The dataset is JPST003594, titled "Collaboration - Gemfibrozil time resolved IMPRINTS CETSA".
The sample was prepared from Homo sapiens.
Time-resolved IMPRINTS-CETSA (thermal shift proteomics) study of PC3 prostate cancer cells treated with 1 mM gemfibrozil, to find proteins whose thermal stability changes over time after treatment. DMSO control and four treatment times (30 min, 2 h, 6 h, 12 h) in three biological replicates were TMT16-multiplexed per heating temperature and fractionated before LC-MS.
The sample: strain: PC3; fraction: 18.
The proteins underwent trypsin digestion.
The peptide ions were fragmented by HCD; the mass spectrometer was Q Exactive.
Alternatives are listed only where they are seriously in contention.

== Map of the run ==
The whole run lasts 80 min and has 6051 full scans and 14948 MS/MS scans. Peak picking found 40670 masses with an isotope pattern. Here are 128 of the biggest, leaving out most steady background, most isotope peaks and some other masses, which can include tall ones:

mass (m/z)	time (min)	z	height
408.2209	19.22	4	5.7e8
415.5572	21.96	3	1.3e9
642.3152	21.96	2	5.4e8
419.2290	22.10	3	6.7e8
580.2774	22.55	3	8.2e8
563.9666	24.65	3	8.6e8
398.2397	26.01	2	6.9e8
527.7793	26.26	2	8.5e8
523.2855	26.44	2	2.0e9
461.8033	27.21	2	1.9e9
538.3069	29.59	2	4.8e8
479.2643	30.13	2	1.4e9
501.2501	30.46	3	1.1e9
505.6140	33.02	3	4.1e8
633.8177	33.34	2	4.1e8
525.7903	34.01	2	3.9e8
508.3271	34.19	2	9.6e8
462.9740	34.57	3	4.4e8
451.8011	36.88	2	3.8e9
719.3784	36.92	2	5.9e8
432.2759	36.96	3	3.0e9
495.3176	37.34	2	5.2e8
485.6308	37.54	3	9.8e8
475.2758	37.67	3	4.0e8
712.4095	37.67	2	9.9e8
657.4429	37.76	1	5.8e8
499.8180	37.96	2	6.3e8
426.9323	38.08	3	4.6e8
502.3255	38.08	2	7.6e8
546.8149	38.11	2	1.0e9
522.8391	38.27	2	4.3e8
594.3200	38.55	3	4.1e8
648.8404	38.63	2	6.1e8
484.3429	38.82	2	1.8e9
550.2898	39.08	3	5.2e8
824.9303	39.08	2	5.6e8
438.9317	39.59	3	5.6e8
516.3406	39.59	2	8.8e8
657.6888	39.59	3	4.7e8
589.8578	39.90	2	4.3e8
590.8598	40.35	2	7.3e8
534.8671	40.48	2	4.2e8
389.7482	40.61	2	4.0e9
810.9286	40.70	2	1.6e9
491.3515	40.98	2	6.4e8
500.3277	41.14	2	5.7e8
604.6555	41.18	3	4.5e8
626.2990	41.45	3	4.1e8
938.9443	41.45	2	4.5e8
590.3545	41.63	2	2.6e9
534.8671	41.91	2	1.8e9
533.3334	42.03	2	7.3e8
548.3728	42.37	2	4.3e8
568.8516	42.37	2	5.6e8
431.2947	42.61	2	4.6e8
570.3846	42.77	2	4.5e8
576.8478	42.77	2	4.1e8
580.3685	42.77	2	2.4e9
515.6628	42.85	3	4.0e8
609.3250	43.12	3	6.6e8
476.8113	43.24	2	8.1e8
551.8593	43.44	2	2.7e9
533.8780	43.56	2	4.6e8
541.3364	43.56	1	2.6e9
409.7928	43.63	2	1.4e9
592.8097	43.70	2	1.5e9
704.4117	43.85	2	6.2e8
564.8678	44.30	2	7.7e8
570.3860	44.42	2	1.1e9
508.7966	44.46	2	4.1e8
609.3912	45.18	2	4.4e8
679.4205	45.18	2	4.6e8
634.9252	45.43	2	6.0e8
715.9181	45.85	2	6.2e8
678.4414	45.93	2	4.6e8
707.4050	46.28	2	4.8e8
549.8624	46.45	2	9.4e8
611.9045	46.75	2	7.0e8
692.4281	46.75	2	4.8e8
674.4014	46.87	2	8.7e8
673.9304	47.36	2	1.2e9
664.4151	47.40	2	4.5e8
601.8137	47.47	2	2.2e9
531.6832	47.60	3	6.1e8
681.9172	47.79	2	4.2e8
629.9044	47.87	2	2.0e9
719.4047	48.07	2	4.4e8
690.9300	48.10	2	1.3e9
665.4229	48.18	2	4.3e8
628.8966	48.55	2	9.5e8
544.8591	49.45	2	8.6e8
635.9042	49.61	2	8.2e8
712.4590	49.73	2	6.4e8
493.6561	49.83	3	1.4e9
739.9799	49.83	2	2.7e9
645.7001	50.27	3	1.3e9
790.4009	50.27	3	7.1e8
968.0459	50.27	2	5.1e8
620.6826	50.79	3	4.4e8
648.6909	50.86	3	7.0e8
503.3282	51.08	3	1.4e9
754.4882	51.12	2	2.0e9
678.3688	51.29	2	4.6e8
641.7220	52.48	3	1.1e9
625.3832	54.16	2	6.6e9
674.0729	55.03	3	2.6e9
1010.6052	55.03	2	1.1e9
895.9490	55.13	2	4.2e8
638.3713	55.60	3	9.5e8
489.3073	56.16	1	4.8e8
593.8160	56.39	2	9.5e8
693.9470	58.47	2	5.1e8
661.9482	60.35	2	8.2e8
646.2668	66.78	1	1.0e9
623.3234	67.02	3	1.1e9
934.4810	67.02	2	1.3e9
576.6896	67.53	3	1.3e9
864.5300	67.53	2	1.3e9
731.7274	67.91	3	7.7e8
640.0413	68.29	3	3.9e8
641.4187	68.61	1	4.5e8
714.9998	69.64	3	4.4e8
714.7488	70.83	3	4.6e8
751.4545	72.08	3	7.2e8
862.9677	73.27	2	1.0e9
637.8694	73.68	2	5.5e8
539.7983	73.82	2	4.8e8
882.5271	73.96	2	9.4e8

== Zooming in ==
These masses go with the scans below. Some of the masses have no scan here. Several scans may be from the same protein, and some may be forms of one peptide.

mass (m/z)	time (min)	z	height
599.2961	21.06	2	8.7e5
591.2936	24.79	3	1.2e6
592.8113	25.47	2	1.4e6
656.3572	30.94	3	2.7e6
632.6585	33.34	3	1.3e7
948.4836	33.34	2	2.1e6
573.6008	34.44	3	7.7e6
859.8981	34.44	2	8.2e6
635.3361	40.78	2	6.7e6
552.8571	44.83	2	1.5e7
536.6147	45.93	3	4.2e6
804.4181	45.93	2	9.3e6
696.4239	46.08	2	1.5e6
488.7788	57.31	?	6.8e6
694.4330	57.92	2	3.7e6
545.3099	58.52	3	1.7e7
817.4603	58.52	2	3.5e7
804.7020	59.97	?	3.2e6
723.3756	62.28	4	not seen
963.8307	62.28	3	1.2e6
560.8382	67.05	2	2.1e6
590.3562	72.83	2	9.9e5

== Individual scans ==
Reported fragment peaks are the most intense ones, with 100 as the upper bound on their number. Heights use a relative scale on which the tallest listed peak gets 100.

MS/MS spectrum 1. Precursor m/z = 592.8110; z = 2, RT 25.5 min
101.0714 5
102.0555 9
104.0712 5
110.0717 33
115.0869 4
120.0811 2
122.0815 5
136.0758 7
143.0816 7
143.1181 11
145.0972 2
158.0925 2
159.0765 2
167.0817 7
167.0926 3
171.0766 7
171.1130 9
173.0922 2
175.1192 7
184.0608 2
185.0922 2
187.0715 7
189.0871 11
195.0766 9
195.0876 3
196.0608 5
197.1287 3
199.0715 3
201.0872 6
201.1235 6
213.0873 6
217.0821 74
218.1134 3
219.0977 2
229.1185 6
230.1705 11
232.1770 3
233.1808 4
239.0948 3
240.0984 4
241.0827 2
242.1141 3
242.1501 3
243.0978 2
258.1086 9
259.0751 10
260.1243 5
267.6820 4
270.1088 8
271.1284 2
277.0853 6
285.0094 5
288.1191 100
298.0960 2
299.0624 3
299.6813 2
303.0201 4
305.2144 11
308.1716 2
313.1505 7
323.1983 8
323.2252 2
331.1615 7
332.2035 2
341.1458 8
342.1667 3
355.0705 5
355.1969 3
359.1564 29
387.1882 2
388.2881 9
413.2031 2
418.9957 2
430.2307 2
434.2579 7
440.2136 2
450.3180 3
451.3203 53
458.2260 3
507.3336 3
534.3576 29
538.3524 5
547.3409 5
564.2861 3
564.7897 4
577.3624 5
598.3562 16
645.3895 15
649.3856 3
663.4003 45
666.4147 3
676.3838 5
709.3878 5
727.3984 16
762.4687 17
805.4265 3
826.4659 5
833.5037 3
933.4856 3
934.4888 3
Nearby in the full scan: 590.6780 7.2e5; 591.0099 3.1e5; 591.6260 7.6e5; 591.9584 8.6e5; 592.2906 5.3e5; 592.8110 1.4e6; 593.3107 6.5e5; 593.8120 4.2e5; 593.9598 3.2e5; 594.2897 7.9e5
Fragment matches: 102.0555 is imm. E; 115.0869 is internal AA-CO; 143.0816 is internal AA; 143.1181 is internal AV-CO; 159.0765 is internal DA-CO; 171.1130 is internal AV; 187.0715 is internal DA; 189.0871 is a_2; 199.0715 is b_2-H2O; 201.1235 is internal VE-CO; 217.0821 is b_2; 229.1185 is internal VE; 242.1501 is internal AAV; 258.1086 is internal DAA; 259.0751 is internal EM[+15.9949]-H2O; 260.1243 is a_3; 270.1088 is b_3-H2O; 277.0853 is internal EM[+15.9949]; 288.1191 is b_3; 305.2144 is whole tag; 331.1615 is a_4; 341.1458 is b_4-H2O; 359.1564 is b_4; 430.2307 is a_5; 440.2136 is b_5-H2O; 451.3203 is y_1; 458.2260 is b_5; 534.3576 is y_2-CH4SO; 598.3562 is y_2; 663.4003 is y_3-CH4SO; 709.3878 is y_3-H2O; 727.3984 is y_3; 762.4687 is y_4-CH4SO; 826.4659 is y_4; 833.5037 is y_5-CH4SO
Peptide: TDAAVEM[+15.9949]K[+304.2071]
Reliability: 99%
Protein: Drebrin (DBN1, Q16643)

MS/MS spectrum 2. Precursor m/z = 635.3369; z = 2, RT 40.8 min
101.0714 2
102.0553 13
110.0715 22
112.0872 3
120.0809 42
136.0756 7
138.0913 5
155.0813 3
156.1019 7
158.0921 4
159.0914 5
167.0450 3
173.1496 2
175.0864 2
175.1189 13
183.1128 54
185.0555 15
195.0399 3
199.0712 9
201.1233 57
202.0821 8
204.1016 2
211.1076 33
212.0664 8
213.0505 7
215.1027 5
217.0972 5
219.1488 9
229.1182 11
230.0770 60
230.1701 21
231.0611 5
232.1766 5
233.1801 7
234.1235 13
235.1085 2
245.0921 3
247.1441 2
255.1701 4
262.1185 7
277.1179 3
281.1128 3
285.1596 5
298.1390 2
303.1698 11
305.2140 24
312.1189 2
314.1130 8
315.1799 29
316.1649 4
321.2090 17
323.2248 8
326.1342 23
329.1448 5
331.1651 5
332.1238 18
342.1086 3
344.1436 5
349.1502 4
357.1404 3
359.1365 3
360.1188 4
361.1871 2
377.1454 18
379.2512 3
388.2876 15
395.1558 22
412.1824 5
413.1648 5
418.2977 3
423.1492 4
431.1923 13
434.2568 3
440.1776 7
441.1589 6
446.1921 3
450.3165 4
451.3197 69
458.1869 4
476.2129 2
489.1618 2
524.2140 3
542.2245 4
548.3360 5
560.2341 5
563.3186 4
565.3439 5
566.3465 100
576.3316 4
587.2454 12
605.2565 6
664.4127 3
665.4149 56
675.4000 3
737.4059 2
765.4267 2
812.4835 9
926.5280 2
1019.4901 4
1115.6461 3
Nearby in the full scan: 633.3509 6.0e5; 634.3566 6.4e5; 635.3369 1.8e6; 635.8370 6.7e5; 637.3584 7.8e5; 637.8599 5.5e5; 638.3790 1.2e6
Fragment matches: 102.0553 is a_1; 120.0809 is imm. F; 201.1233 is a_2; 202.0821 is internal DN-CO; 211.1076 is b_2-H2O; 215.1027 is internal VD; 219.1488 is internal FV-CO; 229.1182 is b_2; 230.0770 is internal DN; 234.1235 is internal NF-CO; 247.1441 is internal FV; 262.1185 is internal NF; 305.2140 is whole tag; 326.1342 is b_3-H2O; 329.1448 is internal VDN; 344.1436 is b_3; 361.1871 is internal NFV; 377.1454 is internal DNF; 440.1776 is b_4-H2O; 441.1589 is b_4-NH3; 451.3197 is y_1; 458.1869 is b_4; 476.2129 is internal VDNF; 548.3360 is y_2-H2O; 566.3465 is y_2; 587.2454 is b_5-H2O; 605.2565 is b_5; 665.4149 is y_3; 812.4835 is y_4; 926.5280 is y_5
Peptide: EVDNFVDK[+304.2071]
Reliability: 99%
Protein: Coatomer subunit delta (ARCN1, P48444)

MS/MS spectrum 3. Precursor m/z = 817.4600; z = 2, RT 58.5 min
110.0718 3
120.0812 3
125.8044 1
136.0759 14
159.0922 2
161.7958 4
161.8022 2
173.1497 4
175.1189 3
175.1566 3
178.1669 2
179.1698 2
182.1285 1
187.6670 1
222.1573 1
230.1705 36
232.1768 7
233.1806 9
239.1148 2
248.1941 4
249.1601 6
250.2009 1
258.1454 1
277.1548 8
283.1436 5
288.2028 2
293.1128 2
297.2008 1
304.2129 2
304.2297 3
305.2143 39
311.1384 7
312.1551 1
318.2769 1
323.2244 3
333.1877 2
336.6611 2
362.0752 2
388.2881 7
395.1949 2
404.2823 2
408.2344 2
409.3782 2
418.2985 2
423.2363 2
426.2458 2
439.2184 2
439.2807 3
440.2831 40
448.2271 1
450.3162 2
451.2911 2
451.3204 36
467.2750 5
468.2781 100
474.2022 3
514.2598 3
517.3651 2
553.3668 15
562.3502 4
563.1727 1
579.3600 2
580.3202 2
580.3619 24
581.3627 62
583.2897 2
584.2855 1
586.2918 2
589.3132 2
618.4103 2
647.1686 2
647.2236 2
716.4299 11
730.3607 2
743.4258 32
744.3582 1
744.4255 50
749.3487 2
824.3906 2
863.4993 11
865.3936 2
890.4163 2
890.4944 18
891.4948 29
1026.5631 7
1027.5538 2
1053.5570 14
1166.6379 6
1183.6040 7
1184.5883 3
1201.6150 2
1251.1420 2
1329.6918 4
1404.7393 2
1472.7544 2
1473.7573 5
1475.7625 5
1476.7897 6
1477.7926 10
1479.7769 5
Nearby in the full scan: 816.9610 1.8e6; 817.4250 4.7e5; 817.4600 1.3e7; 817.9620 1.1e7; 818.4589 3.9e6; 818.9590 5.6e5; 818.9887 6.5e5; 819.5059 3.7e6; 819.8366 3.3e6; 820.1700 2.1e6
Fragment matches: 120.0812 is imm. F; 136.0759 is imm. Y; 249.1601 is internal IY-CO; 277.1548 is internal IY; 283.1436 is internal YF-CO; 293.1128 is internal YE; 305.2143 is whole tag; 311.1384 is internal YF; 440.2831 is a_1; 451.3204 is y_1; 468.2781 is b_1; 474.2022 is internal YFY; 553.3668 is a_2; 562.3502 is y_2-H2O; 580.3619 is y_2; 581.3627 is b_2; 716.4299 is a_3; 743.4258 is y_3; 744.4255 is b_3; 863.4993 is a_4; 890.4944 is y_4; 891.4948 is b_4; 1053.5570 is y_5; 1166.6379 is y_6; 1183.6040 is b_6
Peptide: [+304.2071]-YIYFYEK[+304.2071]
Reliability: 99%
Protein: Vacuolar protein sorting-associated protein 35 (VPS35, Q96QK1)

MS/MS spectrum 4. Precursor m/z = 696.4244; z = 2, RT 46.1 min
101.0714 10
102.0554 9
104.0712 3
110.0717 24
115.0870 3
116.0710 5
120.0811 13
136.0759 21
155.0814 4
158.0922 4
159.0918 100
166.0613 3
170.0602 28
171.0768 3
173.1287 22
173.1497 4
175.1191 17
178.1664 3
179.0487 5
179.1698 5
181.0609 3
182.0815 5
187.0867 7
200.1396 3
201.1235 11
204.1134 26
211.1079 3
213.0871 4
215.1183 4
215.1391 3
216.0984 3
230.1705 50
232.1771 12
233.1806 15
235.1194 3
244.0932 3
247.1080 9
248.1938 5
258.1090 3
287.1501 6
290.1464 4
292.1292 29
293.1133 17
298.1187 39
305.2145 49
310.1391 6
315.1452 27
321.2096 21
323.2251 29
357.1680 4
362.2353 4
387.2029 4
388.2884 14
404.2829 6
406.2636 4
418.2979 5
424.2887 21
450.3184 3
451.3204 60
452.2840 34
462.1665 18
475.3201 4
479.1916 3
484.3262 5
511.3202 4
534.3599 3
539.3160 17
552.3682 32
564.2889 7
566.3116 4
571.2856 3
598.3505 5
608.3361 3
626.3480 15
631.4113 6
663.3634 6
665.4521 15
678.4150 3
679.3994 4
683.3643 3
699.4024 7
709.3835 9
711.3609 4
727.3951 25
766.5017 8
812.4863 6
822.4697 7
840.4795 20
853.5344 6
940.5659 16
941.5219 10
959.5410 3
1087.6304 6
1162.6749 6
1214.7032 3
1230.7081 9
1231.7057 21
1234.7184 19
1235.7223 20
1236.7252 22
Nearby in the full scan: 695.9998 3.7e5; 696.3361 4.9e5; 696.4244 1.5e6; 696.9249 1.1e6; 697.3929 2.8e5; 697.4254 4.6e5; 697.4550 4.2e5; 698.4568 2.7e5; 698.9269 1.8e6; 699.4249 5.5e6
Fragment matches: 120.0811 is imm. F; 305.2145 is whole tag; 424.2887 is a_1; 451.3204 is y_1; 452.2840 is b_1; 511.3202 is a_2; 534.3599 is y_2-H2O; 539.3160 is b_2; 552.3682 is y_2; 598.3505 is a_3; 608.3361 is b_3-H2O; 626.3480 is b_3; 665.4521 is y_3; 699.4024 is a_4; 709.3835 is b_4-H2O; 727.3951 is b_4; 766.5017 is y_4; 812.4863 is a_5; 822.4697 is b_5-H2O; 840.4795 is b_5; 853.5344 is y_5; 940.5659 is y_6; 941.5219 is b_6
Peptide: [+304.2071]-FSSTLTK[+304.2071]
Reliability: 99%
Protein: C2 domain-containing protein 2 (C2CD2, Q9Y426)

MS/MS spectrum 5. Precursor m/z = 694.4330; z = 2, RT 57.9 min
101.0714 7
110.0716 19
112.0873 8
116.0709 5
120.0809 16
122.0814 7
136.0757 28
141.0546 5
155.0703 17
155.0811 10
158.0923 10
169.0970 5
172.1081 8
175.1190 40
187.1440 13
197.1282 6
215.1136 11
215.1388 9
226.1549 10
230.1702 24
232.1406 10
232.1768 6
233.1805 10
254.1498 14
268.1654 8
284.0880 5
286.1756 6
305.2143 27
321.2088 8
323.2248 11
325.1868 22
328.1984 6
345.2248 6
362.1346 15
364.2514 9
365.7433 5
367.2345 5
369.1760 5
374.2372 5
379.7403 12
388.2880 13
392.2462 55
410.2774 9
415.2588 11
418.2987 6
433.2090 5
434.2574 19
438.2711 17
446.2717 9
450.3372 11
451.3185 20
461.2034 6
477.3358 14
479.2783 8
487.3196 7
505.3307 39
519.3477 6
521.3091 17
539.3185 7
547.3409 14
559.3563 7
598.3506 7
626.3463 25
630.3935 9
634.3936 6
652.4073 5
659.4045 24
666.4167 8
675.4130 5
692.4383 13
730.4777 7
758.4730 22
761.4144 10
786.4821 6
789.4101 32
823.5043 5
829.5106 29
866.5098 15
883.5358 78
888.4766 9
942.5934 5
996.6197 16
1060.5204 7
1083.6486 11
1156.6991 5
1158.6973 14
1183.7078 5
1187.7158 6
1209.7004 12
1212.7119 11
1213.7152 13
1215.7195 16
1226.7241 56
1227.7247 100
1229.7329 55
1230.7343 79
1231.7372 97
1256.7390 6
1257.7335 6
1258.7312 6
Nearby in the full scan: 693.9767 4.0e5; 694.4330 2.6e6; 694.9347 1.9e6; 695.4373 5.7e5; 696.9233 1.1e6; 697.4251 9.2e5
Fragment matches: 112.0873 is imm. R-NH3; 158.0923 is y_1-NH3; 175.1190 is y_1; 215.1136 is y_2-NH3; 232.1406 is y_2; 254.1498 is internal PGV; 268.1654 is internal LPG; 286.1756 is internal ALT; 305.2143 is whole tag; 325.1868 is internal PGVA; 328.1984 is y_3-NH3; 345.2248 is y_3; 364.2514 is a_1; 367.2345 is internal LPGV; 392.2462 is b_1; 438.2711 is internal PGVAL; 446.2717 is y_4; 477.3358 is a_2; 487.3196 is b_2-H2O; 505.3307 is b_2; 539.3185 is internal PGVALT; 559.3563 is y_5; 630.3935 is y_6; 659.4045 is b_4; 730.4777 is a_5; 758.4730 is b_5; 786.4821 is y_8; 829.5106 is b_6; 866.5098 is y_9-NH3; 883.5358 is y_9; 942.5934 is b_7; 996.6197 is y_10
Peptide: [+304.2071]-SLPGVALTLGR
Reliability: 99%
Protein: Serine/threonine-protein phosphatase 4 regulatory subunit 1 (PPP4R1, Q8TF05)

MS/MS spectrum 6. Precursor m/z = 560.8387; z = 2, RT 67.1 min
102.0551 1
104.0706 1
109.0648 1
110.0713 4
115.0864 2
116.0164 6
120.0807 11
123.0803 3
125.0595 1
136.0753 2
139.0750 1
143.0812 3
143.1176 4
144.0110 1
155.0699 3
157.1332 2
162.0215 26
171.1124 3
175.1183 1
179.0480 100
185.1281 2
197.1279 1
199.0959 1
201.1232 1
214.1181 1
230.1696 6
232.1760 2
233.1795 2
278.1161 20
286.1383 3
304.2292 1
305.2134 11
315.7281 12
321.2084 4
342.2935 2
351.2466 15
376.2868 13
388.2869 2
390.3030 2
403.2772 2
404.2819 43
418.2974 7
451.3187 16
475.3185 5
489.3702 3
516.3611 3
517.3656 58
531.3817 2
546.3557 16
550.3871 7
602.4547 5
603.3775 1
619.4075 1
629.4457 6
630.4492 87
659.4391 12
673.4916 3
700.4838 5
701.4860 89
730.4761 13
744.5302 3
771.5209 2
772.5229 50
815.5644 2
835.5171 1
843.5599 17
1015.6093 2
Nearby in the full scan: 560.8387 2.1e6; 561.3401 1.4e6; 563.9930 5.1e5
Fragment matches: 115.0864 is internal AA-CO; 143.0812 is internal AA; 143.1176 is internal AV-CO; 157.1332 is internal LA-CO; 171.1124 is internal AV; 179.0480 is y_1; 185.1281 is internal LA; 214.1181 is internal AAA; 278.1161 is y_2; 305.2134 is whole tag; 376.2868 is a_1; 404.2819 is b_1; 489.3702 is a_2; 517.3656 is b_2; 602.4547 is a_3; 630.4492 is b_3; 673.4916 is a_4; 701.4860 is b_4; 744.5302 is a_5; 772.5229 is b_5; 815.5644 is a_6; 843.5599 is b_6
Peptide: [+304.2071]-VLLAAAVC[+57.0215]
Reliability: 99%
Protein: Coatomer subunit delta (ARCN1, P48444)

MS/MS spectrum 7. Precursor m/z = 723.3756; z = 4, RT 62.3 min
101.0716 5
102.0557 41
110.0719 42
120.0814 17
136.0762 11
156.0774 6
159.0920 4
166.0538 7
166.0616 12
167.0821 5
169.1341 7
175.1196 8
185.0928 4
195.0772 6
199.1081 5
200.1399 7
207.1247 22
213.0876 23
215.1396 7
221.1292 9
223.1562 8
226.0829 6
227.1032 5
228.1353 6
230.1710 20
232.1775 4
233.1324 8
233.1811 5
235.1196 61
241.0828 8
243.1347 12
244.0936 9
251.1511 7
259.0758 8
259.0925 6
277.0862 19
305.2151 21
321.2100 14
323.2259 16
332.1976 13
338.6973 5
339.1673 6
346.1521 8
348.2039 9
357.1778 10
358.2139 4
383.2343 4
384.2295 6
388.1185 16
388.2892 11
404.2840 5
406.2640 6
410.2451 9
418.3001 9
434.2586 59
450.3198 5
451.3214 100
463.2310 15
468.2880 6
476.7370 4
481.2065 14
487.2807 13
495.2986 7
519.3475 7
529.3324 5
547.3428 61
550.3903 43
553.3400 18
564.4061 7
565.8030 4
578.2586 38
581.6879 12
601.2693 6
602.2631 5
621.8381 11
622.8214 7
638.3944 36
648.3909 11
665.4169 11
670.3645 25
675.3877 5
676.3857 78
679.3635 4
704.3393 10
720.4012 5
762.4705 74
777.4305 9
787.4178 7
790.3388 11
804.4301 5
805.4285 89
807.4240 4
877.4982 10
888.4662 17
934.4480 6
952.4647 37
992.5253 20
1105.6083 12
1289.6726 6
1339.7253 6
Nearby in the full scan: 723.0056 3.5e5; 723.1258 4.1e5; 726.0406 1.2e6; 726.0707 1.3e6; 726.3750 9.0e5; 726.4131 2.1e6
Fragment matches: 102.0557 is imm. E; 110.0719 is imm. H; 185.0928 is internal DP-CO; 199.1081 is internal EP-CO; 200.1399 is internal NL-CO; 207.1247 is internal PH-CO; 213.0876 is internal DP; 215.1396 is internal LE-CO; 223.1562 is internal HI-CO; 226.0829 is internal EN-H2O; 227.1032 is internal EP; 228.1353 is internal NL; 235.1196 is internal PH; 241.0828 is internal EE-H2O; 243.1347 is internal LE; 244.0936 is internal EN; 251.1511 is internal HI; 259.0758 is internal EM[+15.9949]-H2O; 259.0925 is internal EE; 277.0862 is internal EM[+15.9949]; 305.2151 is whole tag; 339.1673 is internal IEN-H2O; 348.2039 is internal PHI; 357.1778 is internal IEN; 406.2640 is a_1; 434.2586 is b_1; 451.3214 is y_1; 463.2310 is internal PHID; 481.2065 is internal HIDD; 519.3475 is a_2; 529.3324 is b_2-H2O; 547.3428 is b_2; 550.3903 is y_2; 578.2586 is internal PHIDD; 621.8381 is y_8++; 648.3909 is a_3; 665.4169 is y_3; 670.3645 is y_9++; 676.3857 is b_3; 762.4705 is y_4; 777.4305 is a_4; 787.4178 is b_4-H2O; 805.4285 is b_4; 877.4982 is y_5; 888.4662 is b_5-CH4SO; 934.4480 is b_5-H2O; 952.4647 is b_5; 992.5253 is y_6; 1105.6083 is y_7; 1339.7253 is y_9
Peptide: [+304.2071]-ELEEM[+15.9949]IENLEPHIDDPDVK[+304.2071] isolated at M+1
Reliability: 98%
Protein: Serine/threonine-protein phosphatase 4 regulatory subunit 1 (PPP4R1, Q8TF05)

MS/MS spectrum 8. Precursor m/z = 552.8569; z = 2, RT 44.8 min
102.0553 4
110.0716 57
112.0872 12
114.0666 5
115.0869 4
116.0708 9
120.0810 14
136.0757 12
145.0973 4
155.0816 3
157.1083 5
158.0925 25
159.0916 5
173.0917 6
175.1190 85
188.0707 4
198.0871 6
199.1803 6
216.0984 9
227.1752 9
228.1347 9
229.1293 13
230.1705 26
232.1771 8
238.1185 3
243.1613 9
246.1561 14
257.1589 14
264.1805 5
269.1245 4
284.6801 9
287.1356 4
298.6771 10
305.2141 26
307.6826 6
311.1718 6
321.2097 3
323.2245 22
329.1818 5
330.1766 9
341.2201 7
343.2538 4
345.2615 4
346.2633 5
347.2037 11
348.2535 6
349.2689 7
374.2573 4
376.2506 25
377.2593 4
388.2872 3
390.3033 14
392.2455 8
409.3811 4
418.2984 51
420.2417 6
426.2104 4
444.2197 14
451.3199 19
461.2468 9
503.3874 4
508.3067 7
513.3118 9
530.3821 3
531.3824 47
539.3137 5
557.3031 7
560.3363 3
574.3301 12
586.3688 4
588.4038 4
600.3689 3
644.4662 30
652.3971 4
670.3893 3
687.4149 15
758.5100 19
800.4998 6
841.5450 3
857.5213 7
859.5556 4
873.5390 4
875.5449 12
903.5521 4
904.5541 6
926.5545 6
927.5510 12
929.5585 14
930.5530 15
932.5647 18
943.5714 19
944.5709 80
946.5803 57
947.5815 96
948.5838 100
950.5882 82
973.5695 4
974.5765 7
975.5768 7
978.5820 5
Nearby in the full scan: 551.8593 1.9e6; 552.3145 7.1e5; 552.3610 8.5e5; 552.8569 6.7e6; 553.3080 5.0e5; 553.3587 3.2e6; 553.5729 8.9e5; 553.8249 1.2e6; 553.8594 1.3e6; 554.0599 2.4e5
Fragment matches: 112.0872 is imm. R-NH3; 157.1083 is y_1-H2O; 158.0925 is y_1-NH3; 175.1190 is y_1; 229.1293 is y_2-NH3; 246.1561 is y_2; 269.1245 is internal NTA-H2O; 287.1356 is internal NTA; 305.2141 is whole tag; 311.1718 is internal LNT-H2O; 329.1818 is internal LNT; 330.1766 is y_3-NH3; 341.2201 is internal ILN; 347.2037 is y_3; 390.3033 is a_1; 418.2984 is b_1; 444.2197 is y_4-NH3; 461.2468 is y_4; 503.3874 is a_2; 531.3824 is b_2; 557.3031 is y_5-NH3; 574.3301 is y_5; 644.4662 is b_3; 670.3893 is y_6-NH3; 687.4149 is y_6; 758.5100 is b_4; 841.5450 is b_5-H2O; 859.5556 is b_5
Peptide: [+304.2071]-LILNTAR
Reliability: 99%
Protein: Vacuolar protein sorting-associated protein 35 (VPS35, Q96QK1)

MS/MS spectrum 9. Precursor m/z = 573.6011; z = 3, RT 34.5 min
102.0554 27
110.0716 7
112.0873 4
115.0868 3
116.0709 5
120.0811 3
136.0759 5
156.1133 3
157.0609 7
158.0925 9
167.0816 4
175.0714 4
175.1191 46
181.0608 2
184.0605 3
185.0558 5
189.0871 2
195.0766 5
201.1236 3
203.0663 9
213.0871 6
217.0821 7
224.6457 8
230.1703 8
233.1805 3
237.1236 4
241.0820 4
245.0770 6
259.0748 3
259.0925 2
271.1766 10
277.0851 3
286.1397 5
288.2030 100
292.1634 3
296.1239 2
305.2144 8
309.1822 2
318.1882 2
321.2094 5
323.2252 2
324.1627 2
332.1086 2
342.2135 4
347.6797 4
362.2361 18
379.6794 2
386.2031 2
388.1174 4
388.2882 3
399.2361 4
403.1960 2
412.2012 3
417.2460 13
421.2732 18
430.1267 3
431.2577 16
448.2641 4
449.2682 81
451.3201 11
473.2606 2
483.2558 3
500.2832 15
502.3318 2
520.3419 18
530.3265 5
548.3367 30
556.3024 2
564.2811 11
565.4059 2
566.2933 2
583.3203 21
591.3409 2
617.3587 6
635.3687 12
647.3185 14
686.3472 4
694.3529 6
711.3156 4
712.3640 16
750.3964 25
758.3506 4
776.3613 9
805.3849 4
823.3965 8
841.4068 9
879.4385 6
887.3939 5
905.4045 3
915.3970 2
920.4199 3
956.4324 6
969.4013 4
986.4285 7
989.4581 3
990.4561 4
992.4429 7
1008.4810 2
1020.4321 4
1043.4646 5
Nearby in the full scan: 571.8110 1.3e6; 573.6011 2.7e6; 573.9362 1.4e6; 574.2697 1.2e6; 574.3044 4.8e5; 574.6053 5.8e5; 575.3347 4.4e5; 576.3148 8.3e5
Fragment matches: 102.0554 is imm. E; 112.0873 is imm. R-NH3; 158.0925 is y_1-NH3; 175.0714 is internal SD-CO; 175.1191 is y_1; 185.0558 is internal SD-H2O; 203.0663 is internal SD; 217.0821 is internal DE-CO; 241.0820 is internal EE-H2O; 245.0770 is internal DE; 259.0748 is internal EM[+15.9949]-H2O; 259.0925 is internal EE; 271.1766 is y_2-NH3; 277.0851 is internal EM[+15.9949]; 288.2030 is y_2; 305.2144 is whole tag; 332.1086 is internal SDE; 362.2361 is b_1; 399.2361 is y_3-H2O; 417.2460 is y_3; 421.2732 is a_2; 431.2577 is b_2-H2O; 449.2682 is b_2; 500.2832 is y_4-CH4SO; 520.3419 is a_3; 530.3265 is b_3-H2O; 548.3367 is b_3; 564.2811 is y_4; 617.3587 is b_4-H2O; 635.3687 is b_4; 647.3185 is y_5-CH4SO; 711.3156 is y_5; 750.3964 is b_5; 776.3613 is y_6-CH4SO; 879.4385 is b_6; 905.4045 is y_7-CH4SO; 969.4013 is y_7; 1008.4810 is b_7; 1020.4321 is y_8-CH4SO
Peptide: [+304.2071]-GSVSDEEM[+15.9949]M[+15.9949]ELR
Reliability: 99%
Protein: Plastin-2 (LCP1, P13796)

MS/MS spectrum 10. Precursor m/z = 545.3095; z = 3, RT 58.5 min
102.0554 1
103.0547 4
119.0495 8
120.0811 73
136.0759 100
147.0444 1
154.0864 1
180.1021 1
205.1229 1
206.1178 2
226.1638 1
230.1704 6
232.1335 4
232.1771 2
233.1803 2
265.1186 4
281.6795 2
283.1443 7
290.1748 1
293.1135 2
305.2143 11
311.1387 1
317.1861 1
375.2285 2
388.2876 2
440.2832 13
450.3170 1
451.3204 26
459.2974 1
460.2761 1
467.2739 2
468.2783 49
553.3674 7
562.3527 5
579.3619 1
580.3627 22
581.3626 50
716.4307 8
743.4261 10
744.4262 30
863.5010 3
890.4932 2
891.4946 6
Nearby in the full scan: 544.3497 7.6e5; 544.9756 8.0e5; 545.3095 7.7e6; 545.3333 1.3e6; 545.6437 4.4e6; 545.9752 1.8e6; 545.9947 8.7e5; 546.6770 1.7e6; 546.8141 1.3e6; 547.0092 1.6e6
The same neutral mass as scan 3, at another charge and at about the same time. Recurring here: that scan's b_1, b_2, b_3, b_4, y_1, y_2, y_3 and y_4.
Fragment matches: 102.0554 is imm. E; 120.0811 is imm. F; 136.0759 is imm. Y; 226.1638 is y_1++; 265.1186 is internal YE-CO; 281.6795 is y_2-H2O++; 283.1443 is internal YF-CO; 293.1135 is internal YE; 305.2143 is whole tag; 311.1387 is internal YF; 440.2832 is a_1; 451.3204 is y_1; 468.2783 is b_1; 553.3674 is a_2; 562.3527 is y_2-H2O; 580.3627 is y_2; 581.3626 is b_2; 716.4307 is a_3; 743.4261 is y_3; 744.4262 is b_3; 863.5010 is a_4; 890.4932 is y_4; 891.4946 is b_4
Peptide: [+304.2071]-YIYFYEK[+304.2071]
Reliability: 99%
Protein: Vacuolar protein sorting-associated protein 35 (VPS35, Q96QK1)

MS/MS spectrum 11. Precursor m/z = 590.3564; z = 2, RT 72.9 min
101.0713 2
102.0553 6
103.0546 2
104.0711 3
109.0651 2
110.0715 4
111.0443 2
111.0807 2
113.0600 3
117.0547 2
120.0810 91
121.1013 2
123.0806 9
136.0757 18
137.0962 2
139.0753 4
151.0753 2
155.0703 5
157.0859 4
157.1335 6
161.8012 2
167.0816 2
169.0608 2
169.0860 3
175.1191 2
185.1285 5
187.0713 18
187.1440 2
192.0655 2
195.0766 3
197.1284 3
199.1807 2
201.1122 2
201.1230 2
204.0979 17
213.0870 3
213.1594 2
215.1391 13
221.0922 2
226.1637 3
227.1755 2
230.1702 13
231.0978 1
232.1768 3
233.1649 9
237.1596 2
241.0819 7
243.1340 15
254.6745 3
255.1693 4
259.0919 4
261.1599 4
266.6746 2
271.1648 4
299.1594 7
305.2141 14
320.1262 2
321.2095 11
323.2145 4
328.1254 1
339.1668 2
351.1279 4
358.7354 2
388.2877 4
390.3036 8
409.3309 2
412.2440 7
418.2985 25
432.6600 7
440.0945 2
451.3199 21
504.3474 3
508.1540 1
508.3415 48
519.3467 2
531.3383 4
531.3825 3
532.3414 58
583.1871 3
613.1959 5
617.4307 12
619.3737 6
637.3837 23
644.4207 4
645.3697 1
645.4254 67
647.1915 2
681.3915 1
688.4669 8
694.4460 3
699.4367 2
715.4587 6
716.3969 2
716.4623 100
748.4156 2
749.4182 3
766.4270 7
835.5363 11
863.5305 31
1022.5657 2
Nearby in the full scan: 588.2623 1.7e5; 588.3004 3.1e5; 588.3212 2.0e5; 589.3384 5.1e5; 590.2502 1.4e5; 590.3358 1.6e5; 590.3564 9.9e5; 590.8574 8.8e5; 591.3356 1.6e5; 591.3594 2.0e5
Fragment matches: 120.0810 is imm. F; 157.1335 is internal LA-CO; 185.1285 is internal LA; 187.0713 is y_2-NH3; 204.0979 is y_2; 233.1649 is internal FI-CO; 261.1599 is internal FI; 305.2141 is whole tag; 390.3036 is a_1; 418.2985 is b_1; 504.3474 is a_2; 532.3414 is b_2; 617.4307 is a_3; 645.4254 is b_3; 688.4669 is a_4; 699.4367 is b_4-NH3; 716.4623 is b_4; 835.5363 is a_5; 863.5305 is b_5
Peptide: [+304.2071]-LNLAFIAN
Reliability: 95%
Protein: Plastin-2 (LCP1, P13796)

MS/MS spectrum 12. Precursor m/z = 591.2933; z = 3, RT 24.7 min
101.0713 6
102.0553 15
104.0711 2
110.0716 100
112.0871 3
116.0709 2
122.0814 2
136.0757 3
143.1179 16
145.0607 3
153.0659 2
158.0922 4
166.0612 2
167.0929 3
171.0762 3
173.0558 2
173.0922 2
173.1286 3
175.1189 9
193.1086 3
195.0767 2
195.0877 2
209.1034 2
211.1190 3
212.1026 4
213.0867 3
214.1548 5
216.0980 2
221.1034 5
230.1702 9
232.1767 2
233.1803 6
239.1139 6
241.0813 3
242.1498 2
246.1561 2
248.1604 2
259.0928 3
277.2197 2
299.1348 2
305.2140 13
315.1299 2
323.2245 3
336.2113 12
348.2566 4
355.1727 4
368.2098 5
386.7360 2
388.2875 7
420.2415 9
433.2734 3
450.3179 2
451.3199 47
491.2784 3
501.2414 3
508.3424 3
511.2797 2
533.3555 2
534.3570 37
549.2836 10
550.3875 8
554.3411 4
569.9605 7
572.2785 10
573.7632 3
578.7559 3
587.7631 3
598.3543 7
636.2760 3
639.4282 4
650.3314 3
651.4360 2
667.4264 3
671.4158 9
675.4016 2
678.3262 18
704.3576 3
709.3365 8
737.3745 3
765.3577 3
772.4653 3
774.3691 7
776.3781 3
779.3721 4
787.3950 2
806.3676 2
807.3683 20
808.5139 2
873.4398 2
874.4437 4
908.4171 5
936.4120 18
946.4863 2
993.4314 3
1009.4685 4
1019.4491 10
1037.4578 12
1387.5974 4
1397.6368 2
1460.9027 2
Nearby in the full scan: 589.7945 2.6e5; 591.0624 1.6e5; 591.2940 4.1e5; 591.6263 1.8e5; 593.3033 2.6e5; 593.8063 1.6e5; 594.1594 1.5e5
Fragment matches: 102.0553 is imm. E; 110.0716 is imm. H; 211.1190 is internal TH-CO; 221.1034 is internal TH-H2O; 239.1139 is internal TH; 241.0813 is internal EE-H2O; 259.0928 is internal EE; 305.2140 is whole tag; 336.2113 is y_3-CH4SO++; 368.2098 is y_3++; 420.2415 is b_1; 451.3199 is y_1; 534.3570 is y_2-CH4SO; 549.2836 is b_2; 569.9605 is precursor-CH4SO+++; 578.7559 is b_7-H2O++; 587.7631 is b_7++; 598.3543 is y_2; 650.3314 is a_3; 671.4158 is y_3-CH4SO; 678.3262 is b_3; 772.4653 is y_4-CH4SO; 779.3721 is a_4; 807.3683 is b_4; 908.4171 is a_5; 936.4120 is b_5; 1009.4685 is a_6; 1019.4491 is b_6-H2O; 1037.4578 is b_6
Peptide: [+304.2071]-DEEEETHM[+15.9949]K[+304.2071]
Reliability: 99%
Protein: Drebrin (DBN1, Q16643)

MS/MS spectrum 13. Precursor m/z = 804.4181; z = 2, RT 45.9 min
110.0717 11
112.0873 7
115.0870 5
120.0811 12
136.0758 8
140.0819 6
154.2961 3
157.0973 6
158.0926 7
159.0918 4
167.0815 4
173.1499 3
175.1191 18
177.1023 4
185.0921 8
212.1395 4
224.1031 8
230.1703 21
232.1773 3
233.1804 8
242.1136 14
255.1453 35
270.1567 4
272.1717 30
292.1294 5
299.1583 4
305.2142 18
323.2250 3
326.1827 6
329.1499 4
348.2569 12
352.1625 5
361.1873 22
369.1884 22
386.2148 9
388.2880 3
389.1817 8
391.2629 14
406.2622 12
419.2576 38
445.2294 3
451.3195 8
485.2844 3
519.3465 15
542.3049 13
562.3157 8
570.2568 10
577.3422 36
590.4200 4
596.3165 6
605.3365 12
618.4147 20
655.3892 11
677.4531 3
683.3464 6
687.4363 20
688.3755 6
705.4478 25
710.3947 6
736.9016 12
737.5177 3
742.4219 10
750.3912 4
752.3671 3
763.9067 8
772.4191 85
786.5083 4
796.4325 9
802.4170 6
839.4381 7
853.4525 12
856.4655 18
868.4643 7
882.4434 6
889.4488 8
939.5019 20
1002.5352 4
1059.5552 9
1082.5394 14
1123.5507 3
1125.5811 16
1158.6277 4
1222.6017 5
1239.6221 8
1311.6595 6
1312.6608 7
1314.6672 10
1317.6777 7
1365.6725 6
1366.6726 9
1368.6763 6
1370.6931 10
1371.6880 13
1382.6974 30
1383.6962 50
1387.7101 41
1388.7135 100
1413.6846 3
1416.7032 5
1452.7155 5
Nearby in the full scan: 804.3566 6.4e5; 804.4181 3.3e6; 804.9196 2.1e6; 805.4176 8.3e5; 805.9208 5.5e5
Fragment matches: 112.0873 is imm. R-NH3; 158.0926 is y_1-NH3; 159.0918 is imm. W; 175.1191 is y_1; 255.1453 is y_2-NH3; 272.1717 is y_2; 305.2142 is whole tag; 369.1884 is y_3-NH3; 386.2148 is y_3; 391.2629 is a_1; 419.2576 is b_1; 485.2844 is y_4; 542.3049 is y_5; 577.3422 is a_2; 605.3365 is b_2; 655.3892 is y_6; 688.3755 is b_3-CH4SO; 742.4219 is y_7; 752.3671 is b_3; 772.4191 is precursor-CH4SO++; 802.4170 is b_4-CH4SO; 839.4381 is y_8-NH3; 856.4655 is y_8; 889.4488 is b_5-CH4SO; 939.5019 is y_9-CH4SO; 1002.5352 is b_6-CH4SO; 1059.5552 is b_7-CH4SO; 1123.5507 is b_7; 1125.5811 is y_10-CH4SO; 1158.6277 is b_8-CH4SO; 1416.7032 is b_10-NH3
Peptide: [+304.2071]-NWM[+15.9949]NSLGVNPR
Reliability: 99%
Protein: Plastin-2 (LCP1, P13796)

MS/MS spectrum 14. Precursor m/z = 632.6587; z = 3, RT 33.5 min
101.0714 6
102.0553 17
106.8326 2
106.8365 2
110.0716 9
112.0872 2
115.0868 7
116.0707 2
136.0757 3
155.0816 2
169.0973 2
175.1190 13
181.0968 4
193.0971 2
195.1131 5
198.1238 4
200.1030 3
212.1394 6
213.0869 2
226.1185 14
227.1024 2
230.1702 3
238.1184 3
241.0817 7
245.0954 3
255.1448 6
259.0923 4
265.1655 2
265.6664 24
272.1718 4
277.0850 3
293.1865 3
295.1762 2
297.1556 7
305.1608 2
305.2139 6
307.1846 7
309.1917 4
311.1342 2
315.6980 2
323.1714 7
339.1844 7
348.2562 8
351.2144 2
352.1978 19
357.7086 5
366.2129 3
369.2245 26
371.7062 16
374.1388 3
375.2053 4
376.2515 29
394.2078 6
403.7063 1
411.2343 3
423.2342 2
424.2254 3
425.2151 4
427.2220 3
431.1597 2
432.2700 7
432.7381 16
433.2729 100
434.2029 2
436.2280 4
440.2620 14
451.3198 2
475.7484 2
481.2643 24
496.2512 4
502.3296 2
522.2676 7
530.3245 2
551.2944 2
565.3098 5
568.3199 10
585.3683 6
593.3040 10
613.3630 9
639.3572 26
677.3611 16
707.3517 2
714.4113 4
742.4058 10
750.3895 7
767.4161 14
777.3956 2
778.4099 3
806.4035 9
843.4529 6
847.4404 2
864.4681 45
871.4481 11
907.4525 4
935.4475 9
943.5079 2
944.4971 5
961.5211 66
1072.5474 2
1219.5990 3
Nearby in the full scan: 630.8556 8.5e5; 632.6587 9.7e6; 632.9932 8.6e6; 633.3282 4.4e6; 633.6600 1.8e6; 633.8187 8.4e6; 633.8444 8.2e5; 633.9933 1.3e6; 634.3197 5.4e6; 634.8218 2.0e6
Fragment matches: 101.0714 is imm. Q; 102.0553 is imm. E; 112.0872 is imm. R-NH3; 155.0816 is internal GP; 169.0973 is internal AP; 175.1190 is y_1; 195.1131 is internal PP; 198.1238 is internal PQ-CO; 200.1030 is internal QA; 226.1185 is internal PQ; 227.1024 is internal EP; 241.0817 is internal EE-H2O; 245.0954 is internal PM[+15.9949]; 255.1448 is y_2-NH3; 259.0923 is internal EE; 272.1718 is y_2; 277.0850 is internal M[+15.9949]E; 297.1556 is internal PQA; 305.2139 is whole tag; 323.1714 is internal PPQ; 348.2562 is a_1; 351.2144 is y_3-H2O; 352.1978 is y_3-NH3; 369.2245 is y_3; 374.1388 is internal PM[+15.9949]E; 376.2515 is b_1; 394.2078 is internal PPQA; 423.2342 is y_4-NH3; 424.2254 is y_8-NH3++; 425.2151 is internal PQAQ; 431.1597 is internal GPM[+15.9949]E; 432.7381 is y_8++; 433.2729 is b_2; 440.2620 is y_4; 481.2643 is y_9++; 496.2512 is internal PQAQA; 502.3296 is a_3; 522.2676 is internal PPQAQ; 530.3245 is b_3; 551.2944 is y_5-NH3; 568.3199 is y_5; 593.3040 is internal PPQAQA; 613.3630 is b_4-CH4SO; 639.3572 is y_6; 677.3611 is b_4; 742.4058 is b_5-CH4SO; 750.3895 is y_7-NH3; 767.4161 is y_7; 778.4099 is a_5; 806.4035 is b_5; 847.4404 is y_8-NH3; 864.4681 is y_8; 871.4481 is b_6-CH4SO; 907.4525 is a_6; 935.4475 is b_6; 944.4971 is y_9-NH3; 961.5211 is y_9; 1072.5474 is y_10-H2O; 1219.5990 is y_11
Peptide: [+304.2071]-AGPM[+15.9949]EEPPQAQAPPR
Reliability: 99%
Protein: Drebrin (DBN1, Q16643)

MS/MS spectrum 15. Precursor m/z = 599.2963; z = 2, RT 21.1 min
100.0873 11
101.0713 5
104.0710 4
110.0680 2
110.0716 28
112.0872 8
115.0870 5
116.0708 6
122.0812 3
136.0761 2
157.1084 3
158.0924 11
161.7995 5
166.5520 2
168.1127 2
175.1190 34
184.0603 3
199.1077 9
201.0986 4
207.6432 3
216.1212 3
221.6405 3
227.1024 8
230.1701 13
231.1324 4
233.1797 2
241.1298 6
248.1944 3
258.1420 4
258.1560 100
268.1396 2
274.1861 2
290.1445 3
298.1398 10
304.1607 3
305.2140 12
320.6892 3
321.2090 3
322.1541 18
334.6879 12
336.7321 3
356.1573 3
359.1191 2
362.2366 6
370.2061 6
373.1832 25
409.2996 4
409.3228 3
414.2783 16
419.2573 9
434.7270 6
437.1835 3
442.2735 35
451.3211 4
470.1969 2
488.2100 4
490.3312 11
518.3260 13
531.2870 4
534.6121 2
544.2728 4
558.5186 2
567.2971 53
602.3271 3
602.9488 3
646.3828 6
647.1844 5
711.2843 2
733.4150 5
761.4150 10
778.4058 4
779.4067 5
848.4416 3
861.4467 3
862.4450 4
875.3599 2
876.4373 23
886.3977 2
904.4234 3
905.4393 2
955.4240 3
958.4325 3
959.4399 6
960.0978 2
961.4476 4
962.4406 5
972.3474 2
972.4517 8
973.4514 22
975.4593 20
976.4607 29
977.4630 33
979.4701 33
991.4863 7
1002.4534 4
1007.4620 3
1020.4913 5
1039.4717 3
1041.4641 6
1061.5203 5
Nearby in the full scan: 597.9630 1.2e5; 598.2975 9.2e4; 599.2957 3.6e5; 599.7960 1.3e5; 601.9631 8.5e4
Fragment matches: 101.0713 is imm. Q; 112.0872 is imm. R-NH3; 157.1084 is y_1-H2O; 158.0924 is y_1-NH3; 175.1190 is y_1; 258.1560 is y_2-CH4SO; 305.2140 is whole tag; 322.1541 is y_2; 362.2366 is b_1; 373.1832 is y_3-CH4SO; 419.2573 is b_2; 437.1835 is y_3; 488.2100 is y_4-CH4SO; 490.3312 is a_3; 518.3260 is b_3; 567.2971 is precursor-CH4SO++; 646.3828 is b_4; 733.4150 is a_5; 761.4150 is b_5; 848.4416 is a_6; 876.4373 is b_6
Peptide: [+304.2071]-GGVQDDM[+15.9949]R
Reliability: 99%
Protein: Aldehyde dehydrogenase X, mitochondrial (ALDH1B1, P30837)

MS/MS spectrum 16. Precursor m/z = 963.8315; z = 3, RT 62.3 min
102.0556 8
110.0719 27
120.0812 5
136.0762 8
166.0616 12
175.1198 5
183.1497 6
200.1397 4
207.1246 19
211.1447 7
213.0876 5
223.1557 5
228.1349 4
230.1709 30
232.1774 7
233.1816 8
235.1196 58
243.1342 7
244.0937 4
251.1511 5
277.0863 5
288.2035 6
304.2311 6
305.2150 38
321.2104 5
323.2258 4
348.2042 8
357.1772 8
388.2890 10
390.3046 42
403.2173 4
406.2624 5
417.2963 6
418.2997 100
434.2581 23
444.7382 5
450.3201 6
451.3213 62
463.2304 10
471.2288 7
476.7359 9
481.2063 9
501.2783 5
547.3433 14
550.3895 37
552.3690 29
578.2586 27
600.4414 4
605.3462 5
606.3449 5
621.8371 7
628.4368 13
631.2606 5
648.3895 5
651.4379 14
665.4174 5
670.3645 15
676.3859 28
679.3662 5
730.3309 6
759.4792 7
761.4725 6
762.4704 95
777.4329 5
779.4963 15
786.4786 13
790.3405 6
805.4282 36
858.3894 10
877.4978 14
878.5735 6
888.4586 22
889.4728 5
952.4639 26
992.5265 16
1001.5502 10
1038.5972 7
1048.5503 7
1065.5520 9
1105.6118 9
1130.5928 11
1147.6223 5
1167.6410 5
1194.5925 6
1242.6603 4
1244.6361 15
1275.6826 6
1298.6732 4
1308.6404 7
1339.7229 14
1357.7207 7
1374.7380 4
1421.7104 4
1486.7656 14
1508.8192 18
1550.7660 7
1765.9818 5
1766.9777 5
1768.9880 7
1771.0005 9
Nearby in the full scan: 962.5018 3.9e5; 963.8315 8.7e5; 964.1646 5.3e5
Fragment matches: 102.0556 is imm. E; 110.0719 is imm. H; 305.2150 is whole tag; 348.2042 is internal PHI; 357.1772 is internal IEN; 406.2624 is a_1; 434.2581 is b_1; 451.3213 is y_1; 463.2304 is internal PHID; 481.2063 is internal HIDD; 547.3433 is b_2; 550.3895 is y_2; 578.2586 is internal PHIDD; 621.8371 is y_8++; 648.3895 is a_3; 665.4174 is y_3; 670.3645 is y_9++; 676.3859 is b_3; 762.4704 is y_4; 777.4329 is a_4; 805.4282 is b_4; 877.4978 is y_5; 952.4639 is b_5; 992.5265 is y_6; 1001.5502 is b_6-CH4SO; 1065.5520 is b_6; 1105.6118 is y_7; 1130.5928 is b_7-CH4SO; 1194.5925 is b_7; 1242.6603 is y_8; 1244.6361 is b_8-CH4SO; 1308.6404 is b_8; 1339.7229 is y_9; 1357.7207 is b_9-CH4SO; 1421.7104 is b_9; 1486.7656 is b_10-CH4SO; 1550.7660 is b_10
Peptide: [+304.2071]-ELEEM[+15.9949]IENLEPHIDDPDVK[+304.2071]
Reliability: 99%
Protein: Serine/threonine-protein phosphatase 4 regulatory subunit 1 (PPP4R1, Q8TF05)
Looks chimeric with: [+304.2071]-LPLMEC[+57.0215]VQVTK[+304.2071], 2+, precursor 963.56. Ions: 552.3690 is y_2; 628.4368 is b_3; 651.4379 is y_3; 759.4792 is b_4; 779.4963 is y_4; 1038.5972 is y_6; 1048.5503 is b_6; 1147.6223 is b_7; 1167.6410 is y_7; 1275.6826 is b_8; 1298.6732 is y_8; 1508.8192 is y_10

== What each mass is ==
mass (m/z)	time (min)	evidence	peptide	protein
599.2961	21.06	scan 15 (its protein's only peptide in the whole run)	[+304.2071]-GGVQDDM[+15.9949]R	ALDH1B1 (rests on one peptide)
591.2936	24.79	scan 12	[+304.2071]-DEEEETHM[+15.9949]K[+304.2071]	DBN1
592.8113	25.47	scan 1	TDAAVEM[+15.9949]K[+304.2071]	DBN1
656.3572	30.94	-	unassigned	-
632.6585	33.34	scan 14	[+304.2071]-AGPM[+15.9949]EEPPQAQAPPR	DBN1
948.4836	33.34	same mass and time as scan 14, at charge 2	[+304.2071]-AGPM[+15.9949]EEPPQAQAPPR	DBN1
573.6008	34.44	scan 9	[+304.2071]-GSVSDEEM[+15.9949]M[+15.9949]ELR	LCP1
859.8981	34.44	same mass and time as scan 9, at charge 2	[+304.2071]-GSVSDEEM[+15.9949]M[+15.9949]ELR	LCP1
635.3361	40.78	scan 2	EVDNFVDK[+304.2071]	ARCN1
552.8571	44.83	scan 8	[+304.2071]-LILNTAR	VPS35
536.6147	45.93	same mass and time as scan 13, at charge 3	[+304.2071]-NWM[+15.9949]NSLGVNPR	LCP1
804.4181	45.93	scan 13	[+304.2071]-NWM[+15.9949]NSLGVNPR	LCP1
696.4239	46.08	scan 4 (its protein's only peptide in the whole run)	[+304.2071]-FSSTLTK[+304.2071]	C2CD2 (rests on one peptide)
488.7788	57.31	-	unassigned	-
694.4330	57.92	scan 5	[+304.2071]-SLPGVALTLGR	PPP4R1
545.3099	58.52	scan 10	[+304.2071]-YIYFYEK[+304.2071]	VPS35
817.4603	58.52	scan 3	[+304.2071]-YIYFYEK[+304.2071]	VPS35
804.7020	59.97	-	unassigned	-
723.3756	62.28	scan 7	[+304.2071]-ELEEM[+15.9949]IENLEPHIDDPDVK[+304.2071] isolated at M+1	PPP4R1
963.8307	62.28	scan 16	[+304.2071]-ELEEM[+15.9949]IENLEPHIDDPDVK[+304.2071]	PPP4R1
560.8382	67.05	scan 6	[+304.2071]-VLLAAAVC[+57.0215]	ARCN1
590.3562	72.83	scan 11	[+304.2071]-LNLAFIAN	LCP1

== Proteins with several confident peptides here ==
- Scans 1, 12 and 14: 3 peptides of Drebrin (DBN1, Q16643). These scans cover residues 166-173, 262-270 and 398-412 of its 649 residues.
- Scans 2 and 6: 2 peptides of Coatomer subunit delta (ARCN1, P48444). These scans cover residues 2-9 and 234-241 of its 511 residues.
- Scans 3, 8 and 10: 2 peptides of Vacuolar protein sorting-associated protein 35 (VPS35, Q96QK1). These scans cover residues 508-514 and 727-733 of its 796 residues.
- Scans 5, 7 and 16: 2 peptides of Serine/threonine-protein phosphatase 4 regulatory subunit 1 (PPP4R1, Q8TF05). These scans cover residues 506-524 and 648-658 of its 950 residues.
- Scans 9, 11 and 13: 3 peptides of Plastin-2 (LCP1, P13796). These scans cover residues 4-15, 362-369 and 402-412 of its 627 residues.